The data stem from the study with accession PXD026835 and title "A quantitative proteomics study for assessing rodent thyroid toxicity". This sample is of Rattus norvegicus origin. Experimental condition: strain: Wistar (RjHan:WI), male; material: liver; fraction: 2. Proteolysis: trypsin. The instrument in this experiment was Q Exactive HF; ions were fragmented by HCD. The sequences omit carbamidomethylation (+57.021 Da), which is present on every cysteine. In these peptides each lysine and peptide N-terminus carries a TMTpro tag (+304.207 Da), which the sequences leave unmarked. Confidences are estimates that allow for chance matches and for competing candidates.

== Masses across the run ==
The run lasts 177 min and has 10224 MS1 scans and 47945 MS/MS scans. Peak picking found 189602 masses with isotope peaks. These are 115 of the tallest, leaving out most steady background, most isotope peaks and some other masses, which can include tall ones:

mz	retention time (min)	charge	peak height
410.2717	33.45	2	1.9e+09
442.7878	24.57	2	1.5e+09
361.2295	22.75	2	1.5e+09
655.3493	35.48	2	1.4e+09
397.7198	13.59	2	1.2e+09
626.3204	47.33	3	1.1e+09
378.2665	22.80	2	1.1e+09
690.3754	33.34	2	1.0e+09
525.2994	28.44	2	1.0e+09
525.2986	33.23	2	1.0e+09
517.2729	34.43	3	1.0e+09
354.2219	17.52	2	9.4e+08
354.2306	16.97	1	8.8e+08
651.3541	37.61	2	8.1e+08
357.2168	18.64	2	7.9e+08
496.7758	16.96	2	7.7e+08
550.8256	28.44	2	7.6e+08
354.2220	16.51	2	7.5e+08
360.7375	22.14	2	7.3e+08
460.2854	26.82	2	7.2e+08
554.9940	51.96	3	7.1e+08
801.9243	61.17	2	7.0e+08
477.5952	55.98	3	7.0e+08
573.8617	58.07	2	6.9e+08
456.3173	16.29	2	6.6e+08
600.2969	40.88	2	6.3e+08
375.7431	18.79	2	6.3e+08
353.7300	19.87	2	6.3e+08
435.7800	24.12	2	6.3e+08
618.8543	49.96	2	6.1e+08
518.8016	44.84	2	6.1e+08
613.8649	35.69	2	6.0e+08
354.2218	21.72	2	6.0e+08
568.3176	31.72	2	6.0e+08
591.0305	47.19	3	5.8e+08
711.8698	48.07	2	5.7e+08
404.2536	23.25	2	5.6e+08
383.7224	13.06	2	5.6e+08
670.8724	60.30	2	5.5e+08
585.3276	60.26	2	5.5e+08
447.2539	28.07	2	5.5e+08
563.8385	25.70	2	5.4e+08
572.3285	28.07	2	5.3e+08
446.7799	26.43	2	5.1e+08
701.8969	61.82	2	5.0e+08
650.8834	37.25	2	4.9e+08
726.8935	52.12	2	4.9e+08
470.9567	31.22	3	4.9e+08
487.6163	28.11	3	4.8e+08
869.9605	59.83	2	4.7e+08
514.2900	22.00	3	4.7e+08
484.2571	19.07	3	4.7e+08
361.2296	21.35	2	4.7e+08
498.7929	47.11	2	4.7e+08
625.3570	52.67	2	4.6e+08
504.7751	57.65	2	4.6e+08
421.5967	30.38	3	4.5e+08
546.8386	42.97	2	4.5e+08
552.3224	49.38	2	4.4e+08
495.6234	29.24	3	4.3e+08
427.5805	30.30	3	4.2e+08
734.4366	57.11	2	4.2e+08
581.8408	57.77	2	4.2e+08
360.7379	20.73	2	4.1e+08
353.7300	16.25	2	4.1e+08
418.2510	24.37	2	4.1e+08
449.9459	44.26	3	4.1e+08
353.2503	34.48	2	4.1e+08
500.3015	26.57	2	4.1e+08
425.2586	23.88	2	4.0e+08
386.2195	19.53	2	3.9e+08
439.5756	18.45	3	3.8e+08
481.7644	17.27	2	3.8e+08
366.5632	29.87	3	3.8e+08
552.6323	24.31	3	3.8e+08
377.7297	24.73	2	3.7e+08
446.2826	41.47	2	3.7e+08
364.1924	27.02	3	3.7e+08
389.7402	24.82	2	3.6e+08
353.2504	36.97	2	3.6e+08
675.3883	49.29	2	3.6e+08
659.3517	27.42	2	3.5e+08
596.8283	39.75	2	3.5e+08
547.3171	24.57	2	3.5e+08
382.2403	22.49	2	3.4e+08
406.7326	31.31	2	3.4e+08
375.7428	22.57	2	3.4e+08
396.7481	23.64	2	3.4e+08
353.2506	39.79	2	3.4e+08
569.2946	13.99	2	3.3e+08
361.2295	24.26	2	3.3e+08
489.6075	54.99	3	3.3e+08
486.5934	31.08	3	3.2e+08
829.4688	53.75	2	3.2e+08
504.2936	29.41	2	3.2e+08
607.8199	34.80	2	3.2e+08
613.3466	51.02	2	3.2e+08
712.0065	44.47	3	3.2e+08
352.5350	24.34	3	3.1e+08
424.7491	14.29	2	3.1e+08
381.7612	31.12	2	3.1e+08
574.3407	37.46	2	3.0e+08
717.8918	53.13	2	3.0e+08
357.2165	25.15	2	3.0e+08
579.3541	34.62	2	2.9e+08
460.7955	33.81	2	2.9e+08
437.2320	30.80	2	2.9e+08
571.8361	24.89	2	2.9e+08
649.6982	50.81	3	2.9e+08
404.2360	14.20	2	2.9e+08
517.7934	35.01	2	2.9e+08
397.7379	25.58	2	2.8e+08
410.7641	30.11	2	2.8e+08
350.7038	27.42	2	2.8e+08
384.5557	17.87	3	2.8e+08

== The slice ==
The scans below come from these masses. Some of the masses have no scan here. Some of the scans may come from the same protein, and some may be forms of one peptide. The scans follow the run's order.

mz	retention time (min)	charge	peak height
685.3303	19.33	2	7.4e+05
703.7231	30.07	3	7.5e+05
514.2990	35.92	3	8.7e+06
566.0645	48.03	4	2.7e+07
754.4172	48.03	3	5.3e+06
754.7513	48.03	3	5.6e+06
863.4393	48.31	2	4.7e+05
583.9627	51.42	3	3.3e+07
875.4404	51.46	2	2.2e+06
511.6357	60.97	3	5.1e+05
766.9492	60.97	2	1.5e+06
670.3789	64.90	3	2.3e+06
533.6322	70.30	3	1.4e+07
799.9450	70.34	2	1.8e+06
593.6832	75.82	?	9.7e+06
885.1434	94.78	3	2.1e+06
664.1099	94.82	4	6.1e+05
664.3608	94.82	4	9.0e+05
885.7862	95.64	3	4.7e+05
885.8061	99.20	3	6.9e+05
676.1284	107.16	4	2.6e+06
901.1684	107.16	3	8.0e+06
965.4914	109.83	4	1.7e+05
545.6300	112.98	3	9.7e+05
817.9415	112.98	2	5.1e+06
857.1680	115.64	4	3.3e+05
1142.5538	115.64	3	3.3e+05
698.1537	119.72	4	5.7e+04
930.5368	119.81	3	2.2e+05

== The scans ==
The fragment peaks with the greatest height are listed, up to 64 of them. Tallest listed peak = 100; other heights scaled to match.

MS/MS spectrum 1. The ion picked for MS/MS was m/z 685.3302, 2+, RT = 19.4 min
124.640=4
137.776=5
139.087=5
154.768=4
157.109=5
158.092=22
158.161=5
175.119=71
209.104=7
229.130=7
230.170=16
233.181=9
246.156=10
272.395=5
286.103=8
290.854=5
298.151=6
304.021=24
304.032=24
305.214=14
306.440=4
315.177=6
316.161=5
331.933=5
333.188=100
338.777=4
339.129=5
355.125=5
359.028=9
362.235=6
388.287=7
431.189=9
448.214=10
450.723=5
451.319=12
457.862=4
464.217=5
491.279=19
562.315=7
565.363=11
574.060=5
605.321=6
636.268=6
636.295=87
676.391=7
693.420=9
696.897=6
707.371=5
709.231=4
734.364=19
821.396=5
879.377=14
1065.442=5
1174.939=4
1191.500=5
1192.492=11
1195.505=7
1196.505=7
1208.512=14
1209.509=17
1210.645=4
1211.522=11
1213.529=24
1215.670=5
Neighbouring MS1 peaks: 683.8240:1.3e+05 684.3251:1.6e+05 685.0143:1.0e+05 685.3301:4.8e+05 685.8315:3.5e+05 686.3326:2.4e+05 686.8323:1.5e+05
Shortlist:
* GEAGDSTDSAR (prob. 0.99)
Source protein: Epiplakin 1 (Eppk1, A0A8I6AHY5)
Fragment assignments:
333.188  y3
636.295  y6
175.119  y1
158.092  y1-NH3
491.279  b2
734.364  b5
879.377  y9
305.214  intact tag
246.156  y2
448.214  y4
431.189  y4-NH3
562.315  b3
229.130  y2-NH3
315.177  y3-H2O
362.235  b1
316.161  y3-NH3
821.396  b6
157.109  y1-H2O

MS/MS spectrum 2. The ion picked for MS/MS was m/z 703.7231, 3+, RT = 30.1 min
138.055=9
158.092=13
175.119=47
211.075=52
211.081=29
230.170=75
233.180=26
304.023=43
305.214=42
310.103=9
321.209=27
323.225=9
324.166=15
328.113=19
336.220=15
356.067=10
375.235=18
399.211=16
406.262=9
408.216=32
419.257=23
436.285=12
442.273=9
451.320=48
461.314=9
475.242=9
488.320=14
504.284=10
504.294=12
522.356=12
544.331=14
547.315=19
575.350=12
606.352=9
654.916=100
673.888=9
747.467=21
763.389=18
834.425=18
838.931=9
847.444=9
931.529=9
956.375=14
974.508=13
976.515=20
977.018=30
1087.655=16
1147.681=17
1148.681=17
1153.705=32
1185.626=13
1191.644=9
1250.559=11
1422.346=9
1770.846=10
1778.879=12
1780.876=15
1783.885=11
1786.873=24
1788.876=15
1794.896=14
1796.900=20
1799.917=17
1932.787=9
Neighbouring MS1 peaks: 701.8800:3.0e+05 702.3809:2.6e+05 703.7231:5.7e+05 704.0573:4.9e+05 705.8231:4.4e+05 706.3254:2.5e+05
Shortlist:
* NQSEASTPSRPQAK (prob. 0.99)
Source protein: Epiplakin 1 (Eppk1, A0A8I6AHY5)
Fragment assignments:
451.320  y1
305.214  intact tag
419.257  b1
747.467  y4
547.315  b2
834.425  b5
763.389  b4
1087.655  y7
544.331  y7++
522.356  y2
606.352  a3
673.888  y10++

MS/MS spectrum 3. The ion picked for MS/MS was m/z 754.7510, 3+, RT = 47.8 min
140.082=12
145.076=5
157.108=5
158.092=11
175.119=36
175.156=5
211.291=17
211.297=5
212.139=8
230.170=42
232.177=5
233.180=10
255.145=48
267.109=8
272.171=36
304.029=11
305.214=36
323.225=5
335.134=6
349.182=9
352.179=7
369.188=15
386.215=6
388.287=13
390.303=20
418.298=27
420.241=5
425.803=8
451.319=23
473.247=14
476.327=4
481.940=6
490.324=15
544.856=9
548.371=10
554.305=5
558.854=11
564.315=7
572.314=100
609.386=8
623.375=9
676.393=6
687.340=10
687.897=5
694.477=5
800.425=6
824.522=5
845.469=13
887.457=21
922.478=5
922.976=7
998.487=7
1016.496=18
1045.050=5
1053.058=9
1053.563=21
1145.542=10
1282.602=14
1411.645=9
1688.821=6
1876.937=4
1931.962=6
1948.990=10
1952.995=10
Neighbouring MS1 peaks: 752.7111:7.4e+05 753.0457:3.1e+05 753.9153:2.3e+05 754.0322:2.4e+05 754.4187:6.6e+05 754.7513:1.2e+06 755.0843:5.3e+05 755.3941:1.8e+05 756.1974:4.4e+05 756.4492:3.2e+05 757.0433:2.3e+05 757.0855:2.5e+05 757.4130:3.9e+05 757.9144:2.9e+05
Shortlist:
* IKEHEESLDVSNPR selected as M+1 (prob. 0.99)
Source protein: Cytochrome P450 2C13, male-specific (Cyp2c13, P20814) (or a close relative)
Fragment assignments:
572.314  y5
255.145  y2-NH3
272.171  y2
305.214  intact tag
175.119  y1
418.298  b1
887.457  y8
390.303  a1
1016.496  y9
369.188  y3-NH3
490.324  b3++
473.247  y4
1282.602  y11
845.469  b9++
558.854  b4++
158.092  y1-NH3
1145.542  y10
687.340  y6
1411.645  y12
623.375  b5++
267.109  internal EH
425.803  b2++
922.976  y13++ iso1
998.487  y9-H2O
386.215  y3
800.425  y7
922.478  y13++
157.108  y1-H2O
687.897  b6++
554.305  y5-H2O

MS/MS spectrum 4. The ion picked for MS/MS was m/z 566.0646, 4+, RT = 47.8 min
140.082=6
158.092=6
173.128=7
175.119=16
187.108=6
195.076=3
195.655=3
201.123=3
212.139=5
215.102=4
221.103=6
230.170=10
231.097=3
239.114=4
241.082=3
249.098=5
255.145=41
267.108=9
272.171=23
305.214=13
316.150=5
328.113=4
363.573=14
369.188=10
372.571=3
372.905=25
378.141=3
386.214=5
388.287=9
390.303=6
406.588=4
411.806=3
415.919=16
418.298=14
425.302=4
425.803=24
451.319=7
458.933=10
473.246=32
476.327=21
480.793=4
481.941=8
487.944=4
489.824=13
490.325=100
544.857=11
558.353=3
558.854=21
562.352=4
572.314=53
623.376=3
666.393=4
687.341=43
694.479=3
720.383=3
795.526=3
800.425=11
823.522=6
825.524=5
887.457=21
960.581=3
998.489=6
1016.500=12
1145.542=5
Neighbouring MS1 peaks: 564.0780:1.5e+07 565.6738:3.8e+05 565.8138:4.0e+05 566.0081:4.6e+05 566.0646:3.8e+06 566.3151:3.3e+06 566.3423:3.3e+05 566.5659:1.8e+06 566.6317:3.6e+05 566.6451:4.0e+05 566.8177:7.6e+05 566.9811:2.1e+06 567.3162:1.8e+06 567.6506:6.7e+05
Shortlist:
* IKEHEESLDVSNPR (prob. 0.99)
Source protein: Cytochrome P450 2C13, male-specific (Cyp2c13, P20814) (or a close relative)
Fragment assignments:
490.325  b3++
572.314  y5
687.341  y6
255.145  y2-NH3
473.246  y4
372.905  b4+++
425.803  b2++
272.171  y2
558.854  b4++
887.457  y8
415.919  b5+++
175.119  y1
418.298  b1
305.214  intact tag
1016.500  y9
800.425  y7
458.933  b6+++
369.188  y3-NH3
267.108  internal EH
173.128  internal SL-CO
187.108  internal VS
158.092  y1-NH3
998.489  y9-H2O
390.303  a1
1145.542  y10
249.098  internal EH-H2O
386.214  y3
316.150  internal SLD
215.102  internal DV
562.352  internal KE
239.114  internal EH-CO
487.944  b7+++
623.376  b5++
201.123  internal SL

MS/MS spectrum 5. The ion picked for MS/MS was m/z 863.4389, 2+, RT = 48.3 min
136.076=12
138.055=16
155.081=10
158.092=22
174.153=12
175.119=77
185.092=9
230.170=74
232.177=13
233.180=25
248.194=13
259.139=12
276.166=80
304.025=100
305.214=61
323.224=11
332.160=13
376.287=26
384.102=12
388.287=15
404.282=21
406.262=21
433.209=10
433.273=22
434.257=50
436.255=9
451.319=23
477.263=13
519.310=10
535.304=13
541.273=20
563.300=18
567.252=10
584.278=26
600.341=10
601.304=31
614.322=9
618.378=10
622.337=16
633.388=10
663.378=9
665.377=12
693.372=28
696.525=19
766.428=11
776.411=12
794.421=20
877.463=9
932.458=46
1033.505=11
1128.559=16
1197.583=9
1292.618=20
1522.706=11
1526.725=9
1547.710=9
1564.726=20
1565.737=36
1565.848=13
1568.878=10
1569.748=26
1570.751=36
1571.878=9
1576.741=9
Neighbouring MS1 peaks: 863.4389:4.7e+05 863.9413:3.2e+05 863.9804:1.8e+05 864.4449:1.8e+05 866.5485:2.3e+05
Shortlist:
* ETSATPFSPGASNR (prob. 0.99)
Source protein: Testis expressed 264 (Tex264, A6I2V0)
Fragment assignments:
175.119  y1
305.214  intact tag
434.257  b1
932.458  y9
601.304  y6
693.372  b4
584.278  y6-NH3
158.092  y1-NH3
406.262  a1
1292.618  y13
794.421  b5
622.337  b3
332.160  internal PFS
535.304  b2
776.411  b5-H2O
665.377  a4
1033.505  y10
766.428  a5
433.209  internal TPFS

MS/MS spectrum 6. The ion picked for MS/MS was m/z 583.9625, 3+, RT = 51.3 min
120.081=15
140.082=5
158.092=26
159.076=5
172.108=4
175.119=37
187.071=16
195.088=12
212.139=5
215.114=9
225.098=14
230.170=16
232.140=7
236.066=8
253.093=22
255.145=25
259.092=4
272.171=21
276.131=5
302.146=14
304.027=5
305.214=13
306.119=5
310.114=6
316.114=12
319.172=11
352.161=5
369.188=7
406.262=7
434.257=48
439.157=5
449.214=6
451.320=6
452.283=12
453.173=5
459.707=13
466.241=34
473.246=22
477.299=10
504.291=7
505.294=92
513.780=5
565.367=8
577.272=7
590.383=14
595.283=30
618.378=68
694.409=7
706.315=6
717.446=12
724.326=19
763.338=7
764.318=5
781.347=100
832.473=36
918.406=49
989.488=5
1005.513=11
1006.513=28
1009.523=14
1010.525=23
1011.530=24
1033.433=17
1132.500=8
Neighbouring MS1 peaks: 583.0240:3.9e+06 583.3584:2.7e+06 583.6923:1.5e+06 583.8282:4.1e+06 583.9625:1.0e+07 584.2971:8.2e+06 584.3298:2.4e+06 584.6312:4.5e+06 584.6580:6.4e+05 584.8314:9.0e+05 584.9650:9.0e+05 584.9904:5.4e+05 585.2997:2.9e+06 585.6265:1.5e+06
Shortlist:
* EALVDHGEEFSGR (prob. 0.99)
Source protein: Cytochrome P450 2C13, male-specific (Cyp2c13, P20814)
Fragment assignments:
781.347  y7
505.294  b2
618.378  b3
918.406  y8
434.257  b1
175.119  y1
832.473  b5
466.241  y4
595.283  y5
158.092  y1-NH3
253.093  internal DH
724.326  y6
1033.433  y9
187.071  internal GE
120.081  immonium F
590.383  a3
225.098  internal DH-CO
302.146  y3-NH3
459.707  y8++
305.214  intact tag
717.446  b4
316.114  internal GEE
195.088  internal HG
319.172  y3
477.299  a2
215.114  y2-NH3
1132.500  y10
577.272  y5-H2O
232.140  y2
406.262  a1
763.338  y7-H2O
310.114  internal DHG
449.214  y4-NH3
706.315  y6-H2O
513.780  b7++
453.173  internal HGEE
352.161  internal VDH
764.318  y7-NH3
439.157  internal DHGE
159.076  internal GE-CO
259.092  internal EE

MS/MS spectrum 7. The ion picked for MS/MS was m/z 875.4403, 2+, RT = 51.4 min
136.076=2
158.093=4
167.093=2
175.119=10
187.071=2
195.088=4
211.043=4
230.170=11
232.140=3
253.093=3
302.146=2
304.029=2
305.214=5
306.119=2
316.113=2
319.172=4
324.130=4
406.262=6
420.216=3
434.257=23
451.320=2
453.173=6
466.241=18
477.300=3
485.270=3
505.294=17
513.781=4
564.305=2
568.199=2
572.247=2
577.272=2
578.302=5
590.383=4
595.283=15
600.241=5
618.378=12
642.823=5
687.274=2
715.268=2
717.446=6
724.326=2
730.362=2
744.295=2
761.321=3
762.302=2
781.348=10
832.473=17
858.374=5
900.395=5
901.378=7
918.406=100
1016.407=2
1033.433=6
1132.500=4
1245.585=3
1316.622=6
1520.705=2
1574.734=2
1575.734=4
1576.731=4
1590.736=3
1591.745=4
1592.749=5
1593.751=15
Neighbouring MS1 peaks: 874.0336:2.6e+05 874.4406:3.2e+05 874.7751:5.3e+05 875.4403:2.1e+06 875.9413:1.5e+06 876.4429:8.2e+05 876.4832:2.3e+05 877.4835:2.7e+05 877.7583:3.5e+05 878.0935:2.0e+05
Same neutral mass as scan 6, at another charge and at about the same time. Shared peaks include scan 6's y3, y4, y5, y6, y7, y8, y9 and y10.
Shortlist:
* EALVDHGEEFSGR (prob. 0.99)
Source protein: Cytochrome P450 2C13, male-specific (Cyp2c13, P20814)
Fragment assignments:
918.406  y8
434.257  b1
466.241  y4
832.473  b5
505.294  b2
595.283  y5
618.378  b3
175.119  y1
781.348  y7
901.378  y8-NH3
406.262  a1
1316.622  y12
453.173  internal HGEE
717.446  b4
1033.433  y9
305.214  intact tag
578.302  b8++
900.395  y8-H2O
642.823  b9++
513.781  b7++
319.172  y3
1132.500  y10
590.383  a3
158.093  y1-NH3
195.088  internal HG
324.130  internal HGE
232.140  y2
477.300  a2
485.270  b6++
253.093  internal DH
1245.585  y11
316.113  internal GEE
1016.407  y9-NH3
577.272  y5-H2O
187.071  internal GE
306.119  internal HGE-H2O
302.146  y3-NH3
167.093  internal HG-CO
724.326  y6

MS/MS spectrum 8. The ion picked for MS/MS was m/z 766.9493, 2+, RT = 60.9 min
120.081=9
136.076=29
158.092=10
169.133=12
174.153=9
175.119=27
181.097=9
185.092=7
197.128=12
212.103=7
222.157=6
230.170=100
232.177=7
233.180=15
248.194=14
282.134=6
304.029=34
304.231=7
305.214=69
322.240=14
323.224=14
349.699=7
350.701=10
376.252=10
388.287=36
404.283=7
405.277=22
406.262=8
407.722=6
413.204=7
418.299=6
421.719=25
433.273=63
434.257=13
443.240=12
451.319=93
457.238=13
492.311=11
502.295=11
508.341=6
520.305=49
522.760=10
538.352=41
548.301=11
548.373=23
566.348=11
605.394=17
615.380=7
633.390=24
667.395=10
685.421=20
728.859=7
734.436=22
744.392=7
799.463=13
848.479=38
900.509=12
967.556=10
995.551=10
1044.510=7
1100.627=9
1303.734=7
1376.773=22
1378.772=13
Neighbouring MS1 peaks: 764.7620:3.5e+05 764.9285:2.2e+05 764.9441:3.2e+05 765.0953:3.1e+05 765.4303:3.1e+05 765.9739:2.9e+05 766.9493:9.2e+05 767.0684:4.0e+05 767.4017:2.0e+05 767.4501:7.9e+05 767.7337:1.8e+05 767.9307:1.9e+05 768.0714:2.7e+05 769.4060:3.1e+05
Shortlist:
* QSLTNFSK (prob. 0.99)
Source protein: Cytochrome P450 2C13, male-specific (Cyp2c13, P20814)
Fragment assignments:
451.319  y1
305.214  intact tag
433.273  b1
520.305  b2
538.352  y2
848.479  b5
633.390  b3
405.277  a1
734.436  b4
685.421  y3
605.394  a3
799.463  y4
900.509  y5
502.295  b2-H2O
492.311  a2
995.551  b6
967.556  a6
120.081  immonium F
1100.627  y7
615.380  b3-H2O

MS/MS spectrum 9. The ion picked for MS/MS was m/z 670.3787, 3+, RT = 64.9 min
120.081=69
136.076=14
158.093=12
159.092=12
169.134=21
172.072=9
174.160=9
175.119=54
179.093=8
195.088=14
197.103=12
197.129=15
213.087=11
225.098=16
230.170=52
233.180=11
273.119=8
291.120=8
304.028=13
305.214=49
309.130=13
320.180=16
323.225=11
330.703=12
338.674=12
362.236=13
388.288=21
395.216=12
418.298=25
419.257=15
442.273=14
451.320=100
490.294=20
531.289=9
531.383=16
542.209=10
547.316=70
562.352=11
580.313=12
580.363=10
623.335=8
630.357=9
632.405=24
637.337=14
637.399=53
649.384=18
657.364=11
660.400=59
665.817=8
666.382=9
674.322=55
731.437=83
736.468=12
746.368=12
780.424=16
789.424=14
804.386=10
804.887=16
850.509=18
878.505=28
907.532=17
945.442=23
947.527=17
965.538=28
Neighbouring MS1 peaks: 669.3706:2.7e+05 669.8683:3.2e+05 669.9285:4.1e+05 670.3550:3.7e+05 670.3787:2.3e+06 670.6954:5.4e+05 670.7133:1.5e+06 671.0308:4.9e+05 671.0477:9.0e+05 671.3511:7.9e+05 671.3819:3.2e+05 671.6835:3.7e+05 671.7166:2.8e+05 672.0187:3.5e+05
Shortlist:
* GQGIAFSHGNVWK (prob. 0.99)
Source protein: Cytochrome P450 2C13, male-specific (Cyp2c13, P20814)
Fragment assignments:
451.320  y1
731.437  b5
547.316  b3
120.081  immonium F
660.400  b4
637.399  y2
305.214  intact tag
965.538  b7
878.505  b6
632.405  a4
490.294  b2
850.509  y4
907.532  y5
947.527  b7-H2O
225.098  internal SH
195.088  internal HG
637.337  b10++
309.130  internal HGN
362.236  b1
736.468  y3
580.313  b9++
159.092  immonium W
197.103  internal SH-CO
172.072  internal GN

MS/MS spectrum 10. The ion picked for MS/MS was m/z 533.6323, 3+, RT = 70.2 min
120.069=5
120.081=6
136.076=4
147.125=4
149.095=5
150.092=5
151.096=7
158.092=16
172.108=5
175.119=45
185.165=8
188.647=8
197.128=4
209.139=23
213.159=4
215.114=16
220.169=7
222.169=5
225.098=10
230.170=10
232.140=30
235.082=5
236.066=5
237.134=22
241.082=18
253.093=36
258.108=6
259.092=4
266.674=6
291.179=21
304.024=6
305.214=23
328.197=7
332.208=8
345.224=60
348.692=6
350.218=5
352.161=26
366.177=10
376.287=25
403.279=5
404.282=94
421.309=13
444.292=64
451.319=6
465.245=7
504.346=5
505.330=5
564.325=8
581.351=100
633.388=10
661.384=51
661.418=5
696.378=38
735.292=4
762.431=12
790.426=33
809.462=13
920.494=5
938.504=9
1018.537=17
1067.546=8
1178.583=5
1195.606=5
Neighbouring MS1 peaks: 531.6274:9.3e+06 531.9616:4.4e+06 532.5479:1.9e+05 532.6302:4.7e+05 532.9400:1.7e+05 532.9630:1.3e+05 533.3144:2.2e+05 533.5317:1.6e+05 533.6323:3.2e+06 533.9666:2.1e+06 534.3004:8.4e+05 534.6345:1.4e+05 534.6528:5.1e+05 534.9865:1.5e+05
Shortlist:
* VQEEIDHVIGR (prob. 0.99)
Source protein: Cytochrome P450 2C13, male-specific (Cyp2c13, P20814) (or a close relative)
Fragment assignments:
581.351  y5
404.282  b1
444.292  y4
345.224  y3
661.384  b3
175.119  y1
696.378  y6
253.093  internal DH
790.426  b4
232.140  y2
352.161  internal DHV
376.287  a1
305.214  intact tag
209.139  internal HV-CO
237.134  internal HV
291.179  y5++
241.082  internal EE-H2O
1018.537  b6
158.092  y1-NH3
215.114  y2-NH3
809.462  y7
762.431  a4
633.388  a3
225.098  internal DH-CO
366.177  internal IDH
938.504  y8
1067.546  y9
185.165  internal VI-CO
564.325  y5-NH3
328.197  y3-NH3
465.245  internal IDHV
258.108  internal QE
348.692  y6++
504.346  a2
1178.583  y10-NH3
350.218  internal HVI
1195.606  y10
920.494  y8-H2O
259.092  internal EE
213.159  internal VI

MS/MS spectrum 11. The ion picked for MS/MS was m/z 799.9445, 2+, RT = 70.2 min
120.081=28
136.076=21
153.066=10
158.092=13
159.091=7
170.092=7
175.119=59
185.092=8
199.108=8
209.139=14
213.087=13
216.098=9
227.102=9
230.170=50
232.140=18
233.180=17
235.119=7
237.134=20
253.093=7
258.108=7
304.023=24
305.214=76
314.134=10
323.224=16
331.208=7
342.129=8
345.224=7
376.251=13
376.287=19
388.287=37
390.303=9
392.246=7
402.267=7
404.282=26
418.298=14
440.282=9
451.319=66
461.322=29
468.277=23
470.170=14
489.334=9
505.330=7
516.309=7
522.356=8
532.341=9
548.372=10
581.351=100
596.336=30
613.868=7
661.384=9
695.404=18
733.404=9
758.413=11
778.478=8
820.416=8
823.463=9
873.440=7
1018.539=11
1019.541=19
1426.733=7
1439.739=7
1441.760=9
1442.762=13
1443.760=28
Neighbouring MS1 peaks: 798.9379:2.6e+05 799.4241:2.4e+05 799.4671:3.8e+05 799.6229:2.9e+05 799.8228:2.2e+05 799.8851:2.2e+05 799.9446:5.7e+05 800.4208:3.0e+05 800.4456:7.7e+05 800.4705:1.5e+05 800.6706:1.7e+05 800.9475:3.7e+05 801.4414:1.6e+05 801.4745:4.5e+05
Same neutral mass as scan 10, in a different charge state and at about the same time. Recurring here: scan 10's b1, b3, b6, y1, y2, y3 and y5.
Shortlist:
* VQEEIDHVIGR (prob. 0.99)
Source protein: Cytochrome P450 2C13, male-specific (Cyp2c13, P20814) (or a close relative)
Fragment assignments:
581.351  y5
305.214  intact tag
175.119  y1
404.282  b1
376.287  a1
232.140  y2
158.092  y1-NH3
1018.539  b6
532.341  b2
661.384  b3
345.224  y3

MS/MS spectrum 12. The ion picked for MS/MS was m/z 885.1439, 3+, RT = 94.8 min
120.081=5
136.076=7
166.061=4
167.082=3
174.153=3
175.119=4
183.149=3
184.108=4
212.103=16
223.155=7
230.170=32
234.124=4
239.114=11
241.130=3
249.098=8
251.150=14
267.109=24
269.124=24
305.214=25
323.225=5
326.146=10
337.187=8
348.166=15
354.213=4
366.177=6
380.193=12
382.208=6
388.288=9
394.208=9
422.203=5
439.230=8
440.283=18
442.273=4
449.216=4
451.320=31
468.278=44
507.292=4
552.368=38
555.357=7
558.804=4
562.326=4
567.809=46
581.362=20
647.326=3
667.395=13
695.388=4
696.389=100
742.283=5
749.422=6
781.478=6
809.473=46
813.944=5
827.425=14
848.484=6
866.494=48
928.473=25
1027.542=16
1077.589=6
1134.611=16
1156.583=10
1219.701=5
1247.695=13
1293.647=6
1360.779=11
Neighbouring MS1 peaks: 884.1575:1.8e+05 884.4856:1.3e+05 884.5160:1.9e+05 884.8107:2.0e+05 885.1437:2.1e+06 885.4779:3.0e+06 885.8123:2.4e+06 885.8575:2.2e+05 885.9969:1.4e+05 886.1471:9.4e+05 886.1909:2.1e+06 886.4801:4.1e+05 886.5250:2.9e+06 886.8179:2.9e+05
Shortlist:
* YIDIGPNGLLHEVTCDTK (prob. 0.99)
Source protein: Cytochrome P450 2C13, male-specific (Cyp2c13, P20814)
Fragment assignments:
696.389  b3
866.494  b5
809.473  b4
468.278  b1
552.368  y2
451.320  y1
928.473  y5
305.214  intact tag
267.109  internal HE
269.124  internal GPN
581.362  b2
440.283  a1
1027.542  y6
212.103  internal PN
1134.611  b8
348.166  internal HEV-H2O
827.425  y4
251.150  internal LH
1247.695  b9
667.395  y3
380.193  internal LHE
239.114  internal HE-CO
1360.779  b10
326.146  internal GPNG
1156.583  y7
249.098  internal HE-H2O
223.155  internal LH-CO
136.076  immonium Y
366.177  internal HEV
781.478  a4
848.484  b5-H2O
749.422  b11++
382.208  internal IGPN
1293.647  y8
1077.589  b7
1219.701  a9
813.944  b12++
184.108  internal PN-CO
647.326  y8++

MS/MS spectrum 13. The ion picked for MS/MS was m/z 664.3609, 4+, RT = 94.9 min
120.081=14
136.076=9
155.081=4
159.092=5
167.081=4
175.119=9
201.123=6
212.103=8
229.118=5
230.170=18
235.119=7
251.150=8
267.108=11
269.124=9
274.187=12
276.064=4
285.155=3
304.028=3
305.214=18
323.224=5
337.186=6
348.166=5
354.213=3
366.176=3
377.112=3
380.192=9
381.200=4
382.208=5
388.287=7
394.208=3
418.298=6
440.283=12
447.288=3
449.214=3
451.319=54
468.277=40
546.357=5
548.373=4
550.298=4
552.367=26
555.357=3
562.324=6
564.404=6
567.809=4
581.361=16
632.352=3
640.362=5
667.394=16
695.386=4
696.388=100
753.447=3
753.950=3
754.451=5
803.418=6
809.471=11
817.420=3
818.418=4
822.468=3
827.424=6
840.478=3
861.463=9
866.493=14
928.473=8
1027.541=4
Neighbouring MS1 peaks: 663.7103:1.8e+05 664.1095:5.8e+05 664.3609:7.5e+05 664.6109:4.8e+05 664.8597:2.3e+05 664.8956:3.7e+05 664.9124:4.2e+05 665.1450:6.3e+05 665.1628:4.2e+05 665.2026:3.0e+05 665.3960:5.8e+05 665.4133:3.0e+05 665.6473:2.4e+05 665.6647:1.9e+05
Shortlist:
* YIDIGPNGLLHEVTCDTK selected as M+1 (prob. 0.99)
Source protein: Cytochrome P450 2C13, male-specific (Cyp2c13, P20814)
Fragment assignments:
696.388  b3
451.319  y1
468.277  b1
552.367  y2
305.214  intact tag
581.361  b2
667.394  y3
866.493  b5
440.283  a1
809.471  b4
267.108  internal HE
136.076  immonium Y
269.124  internal GPN
380.192  internal LHE
212.103  internal PN
928.473  y5
251.150  internal LH
201.123  internal VT
827.424  y4
348.166  internal HEV-H2O
382.208  internal IGPN
229.118  internal ID
1027.541  y6
155.081  internal GP
276.064  internal CD
285.155  internal NGL
377.112  internal TCD
366.176  internal HEV
632.352  internal PNGLLH

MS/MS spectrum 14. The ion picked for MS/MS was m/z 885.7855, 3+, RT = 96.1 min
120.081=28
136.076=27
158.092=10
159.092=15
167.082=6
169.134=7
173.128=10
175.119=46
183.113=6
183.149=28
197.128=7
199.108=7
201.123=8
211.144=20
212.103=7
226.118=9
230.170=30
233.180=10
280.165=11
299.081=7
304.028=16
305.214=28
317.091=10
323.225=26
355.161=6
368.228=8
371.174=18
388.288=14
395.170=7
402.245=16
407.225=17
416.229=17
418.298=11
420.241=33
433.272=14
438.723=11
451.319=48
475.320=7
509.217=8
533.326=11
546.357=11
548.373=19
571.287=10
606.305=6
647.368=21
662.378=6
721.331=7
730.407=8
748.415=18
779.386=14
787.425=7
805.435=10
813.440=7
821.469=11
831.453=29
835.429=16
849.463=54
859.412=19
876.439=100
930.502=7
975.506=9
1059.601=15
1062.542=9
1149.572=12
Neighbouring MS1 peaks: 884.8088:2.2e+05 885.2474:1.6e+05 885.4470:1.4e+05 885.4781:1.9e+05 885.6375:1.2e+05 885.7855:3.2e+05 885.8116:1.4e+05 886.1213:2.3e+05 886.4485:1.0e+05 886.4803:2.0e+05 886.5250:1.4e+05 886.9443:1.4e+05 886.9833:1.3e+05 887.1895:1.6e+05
Shortlist:
* DINTTPICSSLSSVPPTFQMR (prob. 0.99)
Source protein: Cytochrome P450 2C13, male-specific (Cyp2c13, P20814)
Fragment assignments:
876.439  y7
849.463  b5
175.119  y1
420.241  b1
831.453  b5-H2O
120.081  immonium F
305.214  intact tag
183.149  internal PI-CO
647.368  b3
211.144  internal PI
859.412  y7-NH3
748.415  b4
371.174  internal PIC
1059.601  b7
779.386  y6
1149.572  y10
821.469  a5
533.326  b2
438.723  y7++
158.092  y1-NH3
571.287  internal PPTFQ
173.128  internal SL-CO
975.506  y8
1062.542  y9
730.407  b4-H2O
201.123  internal SL
197.128  internal VP
169.134  internal VP-CO
199.108  internal TP
183.113  internal SL-H2O

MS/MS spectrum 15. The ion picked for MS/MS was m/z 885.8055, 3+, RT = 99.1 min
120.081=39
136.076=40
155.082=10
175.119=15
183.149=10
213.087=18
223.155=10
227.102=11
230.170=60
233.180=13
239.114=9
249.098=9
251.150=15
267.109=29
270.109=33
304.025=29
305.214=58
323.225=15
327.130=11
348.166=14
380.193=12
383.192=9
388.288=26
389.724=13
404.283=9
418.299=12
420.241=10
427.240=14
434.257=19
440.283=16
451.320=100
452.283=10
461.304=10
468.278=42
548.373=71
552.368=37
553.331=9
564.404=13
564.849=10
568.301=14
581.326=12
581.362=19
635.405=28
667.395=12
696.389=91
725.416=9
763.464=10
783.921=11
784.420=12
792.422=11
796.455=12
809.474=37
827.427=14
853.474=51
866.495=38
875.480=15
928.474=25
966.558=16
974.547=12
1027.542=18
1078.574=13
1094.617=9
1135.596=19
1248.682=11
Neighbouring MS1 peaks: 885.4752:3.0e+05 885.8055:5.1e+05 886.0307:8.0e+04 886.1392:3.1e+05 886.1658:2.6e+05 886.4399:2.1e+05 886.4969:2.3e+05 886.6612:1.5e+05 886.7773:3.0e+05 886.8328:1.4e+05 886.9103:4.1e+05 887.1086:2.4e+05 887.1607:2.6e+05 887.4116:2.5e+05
Shortlist:
* YIDIGPN[Deamidated]GLLHEVTCDTK selected as M+1 (prob. 0.90)
Source protein: Cytochrome P450 2C13, male-specific (Cyp2c13, P20814)
Fragment assignments:
451.320  y1
696.389  b3
305.214  intact tag
468.278  b1
136.076  immonium Y
866.495  b5
809.474  b4
552.368  y2
270.109  internal GPN[Deamidated]
928.474  y5
1135.596  b8
581.362  b2
1027.542  y6
440.283  a1
827.427  y4
1078.574  b7
667.395  y3
380.193  internal LHE
327.130  internal GPN[Deamidated]G
1248.682  b9
383.192  internal DIGP

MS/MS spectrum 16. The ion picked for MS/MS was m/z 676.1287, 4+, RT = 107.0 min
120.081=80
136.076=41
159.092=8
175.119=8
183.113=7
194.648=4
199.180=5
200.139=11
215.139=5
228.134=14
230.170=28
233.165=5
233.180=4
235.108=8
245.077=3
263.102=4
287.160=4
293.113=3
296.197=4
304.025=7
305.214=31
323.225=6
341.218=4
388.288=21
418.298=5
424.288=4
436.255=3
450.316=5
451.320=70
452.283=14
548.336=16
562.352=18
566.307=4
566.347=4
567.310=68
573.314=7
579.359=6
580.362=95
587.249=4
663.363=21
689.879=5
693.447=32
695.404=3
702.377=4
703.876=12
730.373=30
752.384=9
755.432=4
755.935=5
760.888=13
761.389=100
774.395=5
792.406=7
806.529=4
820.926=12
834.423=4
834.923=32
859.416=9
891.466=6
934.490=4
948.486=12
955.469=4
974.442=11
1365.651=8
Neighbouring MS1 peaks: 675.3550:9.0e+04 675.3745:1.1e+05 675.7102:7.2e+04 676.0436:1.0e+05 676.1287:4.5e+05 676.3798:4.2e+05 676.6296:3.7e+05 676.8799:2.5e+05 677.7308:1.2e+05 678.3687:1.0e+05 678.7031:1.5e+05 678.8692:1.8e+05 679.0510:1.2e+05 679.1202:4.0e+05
Shortlist:
* FDYEDKDFLNLIEK (prob. 0.99)
Source protein: Cytochrome P450 2C13, male-specific (Cyp2c13, P20814)
Fragment assignments:
761.389  b7++
580.362  y2
120.081  immonium F
451.320  y1
567.310  b2
136.076  immonium Y
834.923  b8++
693.447  y3
305.214  intact tag
730.373  b3
663.363  internal DKD
562.352  y2-H2O
548.336  internal DK
452.283  b1
228.134  internal LN
948.486  b10++
703.876  b6++
974.442  b5
200.139  internal LN-CO
859.416  b4
752.384  b7-H2O++
235.108  internal DF-CO
792.406  internal EDKD
891.466  b9++
263.102  internal DF
341.218  internal LNL
702.377  a3
806.529  y4
424.288  a1
245.077  internal ED
695.404  internal KDF
293.113  internal YE

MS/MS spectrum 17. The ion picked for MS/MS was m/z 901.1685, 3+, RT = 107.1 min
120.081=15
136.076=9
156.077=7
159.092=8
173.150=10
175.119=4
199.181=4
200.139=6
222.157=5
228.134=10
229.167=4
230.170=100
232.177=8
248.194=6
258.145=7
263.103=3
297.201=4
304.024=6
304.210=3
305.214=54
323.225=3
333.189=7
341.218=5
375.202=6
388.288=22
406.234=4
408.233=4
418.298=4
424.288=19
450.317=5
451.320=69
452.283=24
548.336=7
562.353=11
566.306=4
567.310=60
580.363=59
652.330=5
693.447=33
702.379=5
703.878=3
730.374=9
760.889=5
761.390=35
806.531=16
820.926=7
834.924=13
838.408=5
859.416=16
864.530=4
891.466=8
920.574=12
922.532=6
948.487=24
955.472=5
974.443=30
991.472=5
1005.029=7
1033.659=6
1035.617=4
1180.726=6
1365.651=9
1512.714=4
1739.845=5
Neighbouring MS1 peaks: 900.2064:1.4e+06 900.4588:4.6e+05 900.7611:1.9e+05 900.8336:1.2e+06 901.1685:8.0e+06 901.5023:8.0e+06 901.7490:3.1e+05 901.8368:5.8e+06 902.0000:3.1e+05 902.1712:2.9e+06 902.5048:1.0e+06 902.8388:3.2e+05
Same neutral mass as scan 16, in a different charge state and at about the same time. Shared peaks include that scan's b7++, b8++, b9++, b10++, y1, y2, y3 and y4.
Shortlist:
* FDYEDKDFLNLIEK (prob. 0.99)
Source protein: Cytochrome P450 2C13, male-specific (Cyp2c13, P20814)
Fragment assignments:
451.320  y1
567.310  b2
580.363  y2
305.214  intact tag
761.390  b7++
693.447  y3
974.443  b5
948.487  b10++
452.283  b1
424.288  a1
859.416  b4
806.531  y4
120.081  immonium F
834.924  b8++
920.574  y5
562.353  y2-H2O
228.134  internal LN
730.374  b3
136.076  immonium Y
891.466  b9++
1005.029  b11++
548.336  internal DK
375.202  internal FLN
1180.726  y7
200.139  internal LN-CO
1033.659  y6
341.218  internal LNL
702.379  a3
864.530  y9++
263.103  internal DF
703.878  b6++

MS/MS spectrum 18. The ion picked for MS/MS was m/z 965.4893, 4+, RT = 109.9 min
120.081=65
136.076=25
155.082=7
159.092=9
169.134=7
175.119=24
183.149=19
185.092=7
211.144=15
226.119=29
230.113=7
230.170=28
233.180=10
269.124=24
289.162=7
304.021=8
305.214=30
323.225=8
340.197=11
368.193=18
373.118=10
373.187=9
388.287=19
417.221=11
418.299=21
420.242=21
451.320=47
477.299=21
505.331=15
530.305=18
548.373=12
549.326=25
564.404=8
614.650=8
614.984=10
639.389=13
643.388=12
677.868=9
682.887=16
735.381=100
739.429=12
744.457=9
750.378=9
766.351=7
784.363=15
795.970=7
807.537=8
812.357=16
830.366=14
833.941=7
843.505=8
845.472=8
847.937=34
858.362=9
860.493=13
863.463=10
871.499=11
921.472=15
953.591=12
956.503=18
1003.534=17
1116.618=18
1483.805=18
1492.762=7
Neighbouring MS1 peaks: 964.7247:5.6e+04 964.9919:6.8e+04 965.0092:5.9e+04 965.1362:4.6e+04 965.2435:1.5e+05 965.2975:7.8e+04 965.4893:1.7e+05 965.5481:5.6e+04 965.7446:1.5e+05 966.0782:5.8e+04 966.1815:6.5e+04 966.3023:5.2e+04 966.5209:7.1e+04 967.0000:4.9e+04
Shortlist:
* KTN[Deamidated]GSPCDPQFIMGCAPGNVICSIILQNR selected as M+2 (prob. 0.90)
Source protein: Cytochrome P450 2C13, male-specific (Cyp2c13, P20814)
Fragment assignments:
735.381  b8++
120.081  immonium F
847.937  b10++
305.214  intact tag
226.119  internal APG
549.326  b5++
175.119  y1
269.124  internal PGN
477.299  b3++
1116.618  y9
368.193  internal PGNV
530.305  y4
1483.805  y13
1003.534  y8
921.472  b11++
953.591  b3
643.388  y5
417.221  y3
373.118  internal PCD
677.868  b7++
373.187  internal PQF
843.505  y7
289.162  y2

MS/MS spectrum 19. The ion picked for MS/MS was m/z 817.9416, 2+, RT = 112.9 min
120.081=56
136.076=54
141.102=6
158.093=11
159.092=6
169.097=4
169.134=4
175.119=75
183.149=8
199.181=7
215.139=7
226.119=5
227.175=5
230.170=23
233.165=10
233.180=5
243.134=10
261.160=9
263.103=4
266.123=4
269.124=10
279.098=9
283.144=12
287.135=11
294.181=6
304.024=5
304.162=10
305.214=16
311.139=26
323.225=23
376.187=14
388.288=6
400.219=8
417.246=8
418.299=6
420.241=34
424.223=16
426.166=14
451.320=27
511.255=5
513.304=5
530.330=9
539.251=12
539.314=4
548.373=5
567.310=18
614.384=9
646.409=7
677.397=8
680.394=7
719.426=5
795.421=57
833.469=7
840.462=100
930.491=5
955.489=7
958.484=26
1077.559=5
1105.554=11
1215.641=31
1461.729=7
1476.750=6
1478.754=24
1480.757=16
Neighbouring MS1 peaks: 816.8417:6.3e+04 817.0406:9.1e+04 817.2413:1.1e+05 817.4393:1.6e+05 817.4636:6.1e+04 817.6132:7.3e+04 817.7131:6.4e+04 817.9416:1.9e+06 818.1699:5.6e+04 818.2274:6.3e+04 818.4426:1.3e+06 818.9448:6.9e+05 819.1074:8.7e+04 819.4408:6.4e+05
Shortlist:
* DFIDYFLIER (prob. 0.99)
Source protein: Cytochrome P450 2C13, male-specific (Cyp2c13, P20814)
Fragment assignments:
840.462  y6
175.119  y1
795.421  b4
120.081  immonium F
136.076  immonium Y
420.241  b1
1215.641  y9
958.484  b5
311.139  internal YF
567.310  b2
305.214  intact tag
424.223  internal YFL
376.187  internal FID
426.166  internal DYF
283.144  internal YF-CO
539.251  internal FIDY
1105.554  b6
287.135  y2-NH3
158.093  y1-NH3
304.162  y2
243.134  internal IE
233.165  internal FI-CO
261.160  internal FI
530.330  y4
279.098  internal DY
677.397  y5
400.219  y3-NH3
417.246  y3
680.394  b3
955.489  y7
199.181  internal LI-CO
215.139  internal IE-CO
930.491  a5
227.175  internal LI
513.304  y4-NH3
1077.559  a6
539.314  a2

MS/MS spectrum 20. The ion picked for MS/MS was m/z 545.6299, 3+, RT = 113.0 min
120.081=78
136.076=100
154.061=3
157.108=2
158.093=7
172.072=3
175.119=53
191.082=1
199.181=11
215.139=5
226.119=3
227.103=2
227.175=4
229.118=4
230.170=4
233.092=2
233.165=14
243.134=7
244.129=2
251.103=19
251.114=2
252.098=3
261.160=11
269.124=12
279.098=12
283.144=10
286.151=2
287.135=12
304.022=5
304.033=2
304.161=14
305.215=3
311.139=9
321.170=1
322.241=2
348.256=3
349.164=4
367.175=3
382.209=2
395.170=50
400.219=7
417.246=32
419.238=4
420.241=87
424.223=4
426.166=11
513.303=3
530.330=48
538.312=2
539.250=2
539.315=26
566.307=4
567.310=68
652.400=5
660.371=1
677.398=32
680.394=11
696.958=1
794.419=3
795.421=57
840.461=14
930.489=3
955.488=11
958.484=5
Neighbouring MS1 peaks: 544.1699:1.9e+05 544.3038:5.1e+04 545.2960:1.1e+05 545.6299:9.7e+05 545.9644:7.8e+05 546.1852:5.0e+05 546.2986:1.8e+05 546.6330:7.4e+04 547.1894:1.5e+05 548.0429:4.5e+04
The same neutral mass as scan 19, at another charge and at about the same time. Shared peaks include that scan's b5, y1, y2, y3, y4, y5, y6 and y7.
Shortlist:
* DFIDYFLIER (prob. 0.99)
Source protein: Cytochrome P450 2C13, male-specific (Cyp2c13, P20814)
Fragment assignments:
136.076  immonium Y
420.241  b1
120.081  immonium F
567.310  b2
795.421  b4
175.119  y1
530.330  y4
677.398  y5
417.246  y3
539.315  a2
251.103  internal DY-CO
304.161  y2
840.461  y6
233.165  internal FI-CO
287.135  y2-NH3
279.098  internal DY
680.394  b3
261.160  internal FI
426.166  internal DYF
955.488  y7
199.181  internal LI-CO
283.144  internal YF-CO
311.139  internal YF
243.134  internal IE
158.093  y1-NH3
400.219  y3-NH3
958.484  b5
652.400  a3
215.139  internal IE-CO
424.223  internal YFL
229.118  internal ID
227.175  internal LI
930.489  a5
305.215  intact tag
513.303  y4-NH3
539.250  internal FIDY
157.108  y1-H2O
286.151  y2-H2O
660.371  y5-NH3

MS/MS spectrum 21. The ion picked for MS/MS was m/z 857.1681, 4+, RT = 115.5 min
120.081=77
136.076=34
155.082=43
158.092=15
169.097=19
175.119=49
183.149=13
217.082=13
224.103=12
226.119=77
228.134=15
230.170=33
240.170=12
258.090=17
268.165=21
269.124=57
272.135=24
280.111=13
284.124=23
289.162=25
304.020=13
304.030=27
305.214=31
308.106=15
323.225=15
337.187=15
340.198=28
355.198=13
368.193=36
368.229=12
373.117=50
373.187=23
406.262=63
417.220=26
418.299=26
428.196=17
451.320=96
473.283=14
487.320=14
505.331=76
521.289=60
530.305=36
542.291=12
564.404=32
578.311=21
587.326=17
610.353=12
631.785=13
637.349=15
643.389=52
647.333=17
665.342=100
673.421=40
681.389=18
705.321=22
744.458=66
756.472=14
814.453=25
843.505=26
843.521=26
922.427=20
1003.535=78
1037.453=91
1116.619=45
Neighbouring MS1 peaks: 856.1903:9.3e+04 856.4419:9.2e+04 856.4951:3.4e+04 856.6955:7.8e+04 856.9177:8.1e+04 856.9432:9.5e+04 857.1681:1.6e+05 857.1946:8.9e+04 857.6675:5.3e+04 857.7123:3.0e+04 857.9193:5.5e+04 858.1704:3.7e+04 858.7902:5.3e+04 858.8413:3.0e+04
Shortlist:
* TN[Deamidated]GSPCDPQFIMGCAPGNVICSIILQNR selected as M+1 (prob. 0.90)
Source protein: Cytochrome P450 2C13, male-specific (Cyp2c13, P20814)
Fragment assignments:
665.342  b4
1037.453  b7
1003.535  y8
226.119  internal PQ
120.081  immonium F
406.262  b1
521.289  b2
269.124  internal PGN
643.389  y5
373.117  internal PCD
175.119  y1
1116.619  y9
155.082  internal PG
368.193  internal PGNV
530.305  y4
305.214  intact tag
417.220  y3
843.505  y7
289.162  y2
272.135  y2-NH3
373.187  internal PQF
578.311  b3
922.427  b6
169.097  internal AP
647.333  b4-H2O
258.090  internal PC
637.349  a4
158.092  y1-NH3
756.472  y6

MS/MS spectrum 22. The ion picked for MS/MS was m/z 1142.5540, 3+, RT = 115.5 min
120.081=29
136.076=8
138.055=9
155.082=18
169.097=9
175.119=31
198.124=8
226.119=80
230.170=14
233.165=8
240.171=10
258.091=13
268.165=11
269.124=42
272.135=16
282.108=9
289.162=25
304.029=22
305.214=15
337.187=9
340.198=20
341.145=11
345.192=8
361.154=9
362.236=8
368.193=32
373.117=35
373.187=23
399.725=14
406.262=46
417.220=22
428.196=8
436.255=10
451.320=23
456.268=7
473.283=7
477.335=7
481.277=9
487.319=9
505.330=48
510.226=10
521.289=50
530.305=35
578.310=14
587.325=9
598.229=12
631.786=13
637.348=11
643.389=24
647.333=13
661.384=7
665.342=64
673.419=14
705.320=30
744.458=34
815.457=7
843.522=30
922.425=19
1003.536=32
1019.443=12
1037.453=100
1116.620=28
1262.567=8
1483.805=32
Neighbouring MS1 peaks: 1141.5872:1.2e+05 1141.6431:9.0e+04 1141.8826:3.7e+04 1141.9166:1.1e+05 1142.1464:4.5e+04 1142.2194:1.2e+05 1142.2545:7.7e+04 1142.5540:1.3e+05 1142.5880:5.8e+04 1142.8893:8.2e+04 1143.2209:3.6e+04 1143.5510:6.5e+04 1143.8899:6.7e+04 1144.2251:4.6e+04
Shortlist:
* TN[Deamidated]GSPCDPQFIMGCAPGNVICSIILQNR selected as M+1 (prob. 0.90)
Source protein: Cytochrome P450 2C13, male-specific (Cyp2c13, P20814)
Fragment assignments:
1037.453  b7
226.119  internal PQ
665.342  b4
521.289  b2
406.262  b1
269.124  internal PGN
373.117  internal PCD
530.305  y4
1003.536  y8
1483.805  y13
368.193  internal PGNV
175.119  y1
120.081  immonium F
1116.620  y9
289.162  y2
643.389  y5
373.187  internal PQF
417.220  y3
922.425  b6
155.082  internal PG
272.135  y2-NH3
305.214  intact tag
578.310  b3
258.091  internal PC
647.333  b4-H2O
598.229  internal PCDPQ
1019.443  b7-H2O
637.348  a4
341.145  internal DPQ
481.277  internal PGNVI
361.154  internal ICS
169.097  internal AP
198.124  internal PQ-CO
1262.567  b9

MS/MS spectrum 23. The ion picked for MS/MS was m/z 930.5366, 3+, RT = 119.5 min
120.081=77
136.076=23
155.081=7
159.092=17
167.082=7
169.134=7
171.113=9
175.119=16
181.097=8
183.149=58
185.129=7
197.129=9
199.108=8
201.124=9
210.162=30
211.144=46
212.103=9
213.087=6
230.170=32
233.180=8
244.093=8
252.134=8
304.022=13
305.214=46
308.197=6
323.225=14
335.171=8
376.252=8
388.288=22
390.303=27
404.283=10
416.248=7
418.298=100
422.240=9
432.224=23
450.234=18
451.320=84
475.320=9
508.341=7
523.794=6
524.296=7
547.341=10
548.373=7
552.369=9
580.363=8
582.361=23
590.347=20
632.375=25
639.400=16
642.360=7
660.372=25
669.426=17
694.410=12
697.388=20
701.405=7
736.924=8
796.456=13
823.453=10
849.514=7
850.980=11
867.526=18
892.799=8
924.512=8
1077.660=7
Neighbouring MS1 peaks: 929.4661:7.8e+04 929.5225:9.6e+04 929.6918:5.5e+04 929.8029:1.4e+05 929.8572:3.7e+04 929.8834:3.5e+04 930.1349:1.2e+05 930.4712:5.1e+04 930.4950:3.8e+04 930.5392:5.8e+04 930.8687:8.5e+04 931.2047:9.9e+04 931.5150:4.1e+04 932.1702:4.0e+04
Shortlist:
* LPPGPTPLPIIGNFFQVDMK (prob. 0.90)
Source protein: Cytochrome P450 2C13, male-specific (Cyp2c13, P20814)
Fragment assignments:
418.298  b1
451.320  y1
120.081  immonium F
305.214  intact tag
390.303  a1
432.224  internal IGNF
582.361  y2
697.388  y3
867.526  b6
450.234  internal PPGPT
669.426  b4
796.456  y4
924.512  y5
252.134  internal PPG
849.514  b6-H2O
1077.660  b8
642.360  internal PIIGNF
308.197  internal PLP

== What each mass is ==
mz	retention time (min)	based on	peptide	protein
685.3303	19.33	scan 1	GEAGDSTDSAR	Eppk1
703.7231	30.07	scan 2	NQSEASTPSRPQAK	Eppk1
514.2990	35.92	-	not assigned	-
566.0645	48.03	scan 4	IKEHEESLDVSNPR	Cyp2c13 (or a close relative)
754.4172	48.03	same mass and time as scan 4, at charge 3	IKEHEESLDVSNPR	Cyp2c13 (or a close relative)
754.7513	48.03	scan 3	IKEHEESLDVSNPR selected as M+1	Cyp2c13 (or a close relative)
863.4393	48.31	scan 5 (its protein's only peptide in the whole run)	ETSATPFSPGASNR	Tex264 (rests on one peptide)
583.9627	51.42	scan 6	EALVDHGEEFSGR	Cyp2c13
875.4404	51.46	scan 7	EALVDHGEEFSGR	Cyp2c13
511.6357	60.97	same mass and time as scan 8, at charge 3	QSLTNFSK	Cyp2c13
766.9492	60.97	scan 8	QSLTNFSK	Cyp2c13
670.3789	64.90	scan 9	GQGIAFSHGNVWK	Cyp2c13
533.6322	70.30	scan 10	VQEEIDHVIGR	Cyp2c13 (or a close relative)
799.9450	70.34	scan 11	VQEEIDHVIGR	Cyp2c13 (or a close relative)
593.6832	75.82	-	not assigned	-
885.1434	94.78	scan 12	YIDIGPNGLLHEVTCDTK	Cyp2c13
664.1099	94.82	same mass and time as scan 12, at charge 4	YIDIGPNGLLHEVTCDTK	Cyp2c13
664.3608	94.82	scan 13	YIDIGPNGLLHEVTCDTK selected as M+1	Cyp2c13
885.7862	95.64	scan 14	DINTTPICSSLSSVPPTFQMR	Cyp2c13
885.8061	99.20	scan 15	YIDIGPN[Deamidated]GLLHEVTCDTK selected as M+1	Cyp2c13
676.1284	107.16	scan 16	FDYEDKDFLNLIEK	Cyp2c13
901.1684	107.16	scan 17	FDYEDKDFLNLIEK	Cyp2c13
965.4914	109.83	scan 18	KTN[Deamidated]GSPCDPQFIMGCAPGNVICSIILQNR selected as M+2	Cyp2c13
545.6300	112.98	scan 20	DFIDYFLIER	Cyp2c13
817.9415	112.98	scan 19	DFIDYFLIER	Cyp2c13
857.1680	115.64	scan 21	TN[Deamidated]GSPCDPQFIMGCAPGNVICSIILQNR selected as M+1	Cyp2c13
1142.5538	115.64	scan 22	TN[Deamidated]GSPCDPQFIMGCAPGNVICSIILQNR selected as M+1	Cyp2c13
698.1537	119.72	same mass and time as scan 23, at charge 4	LPPGPTPLPIIGNFFQVDMK	Cyp2c13
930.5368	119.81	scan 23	LPPGPTPLPIIGNFFQVDMK	Cyp2c13

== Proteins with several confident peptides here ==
- Scans 1 and 2: 2 peptides of Epiplakin 1 (Eppk1, A0A8I6AHY5). These scans cover residues 27-40 and 2610-2620 of its 4488 residues.
- Scans 3, 4, 6, 7, 8, 9, 10, 11, 12, 13, 14, 15, 16, 17, 18, 19, 20, 21, 22 and 23: 12 peptides of Cytochrome P450 2C13, male-specific (Cyp2c13, P20814). These scans cover residues 29-48, 52-59, 85-97, 109-121, 158-200, 248-271, 323-333, 358-375 and 466-486 of its 490 residues. 2 of the peptides could also come from a close relative.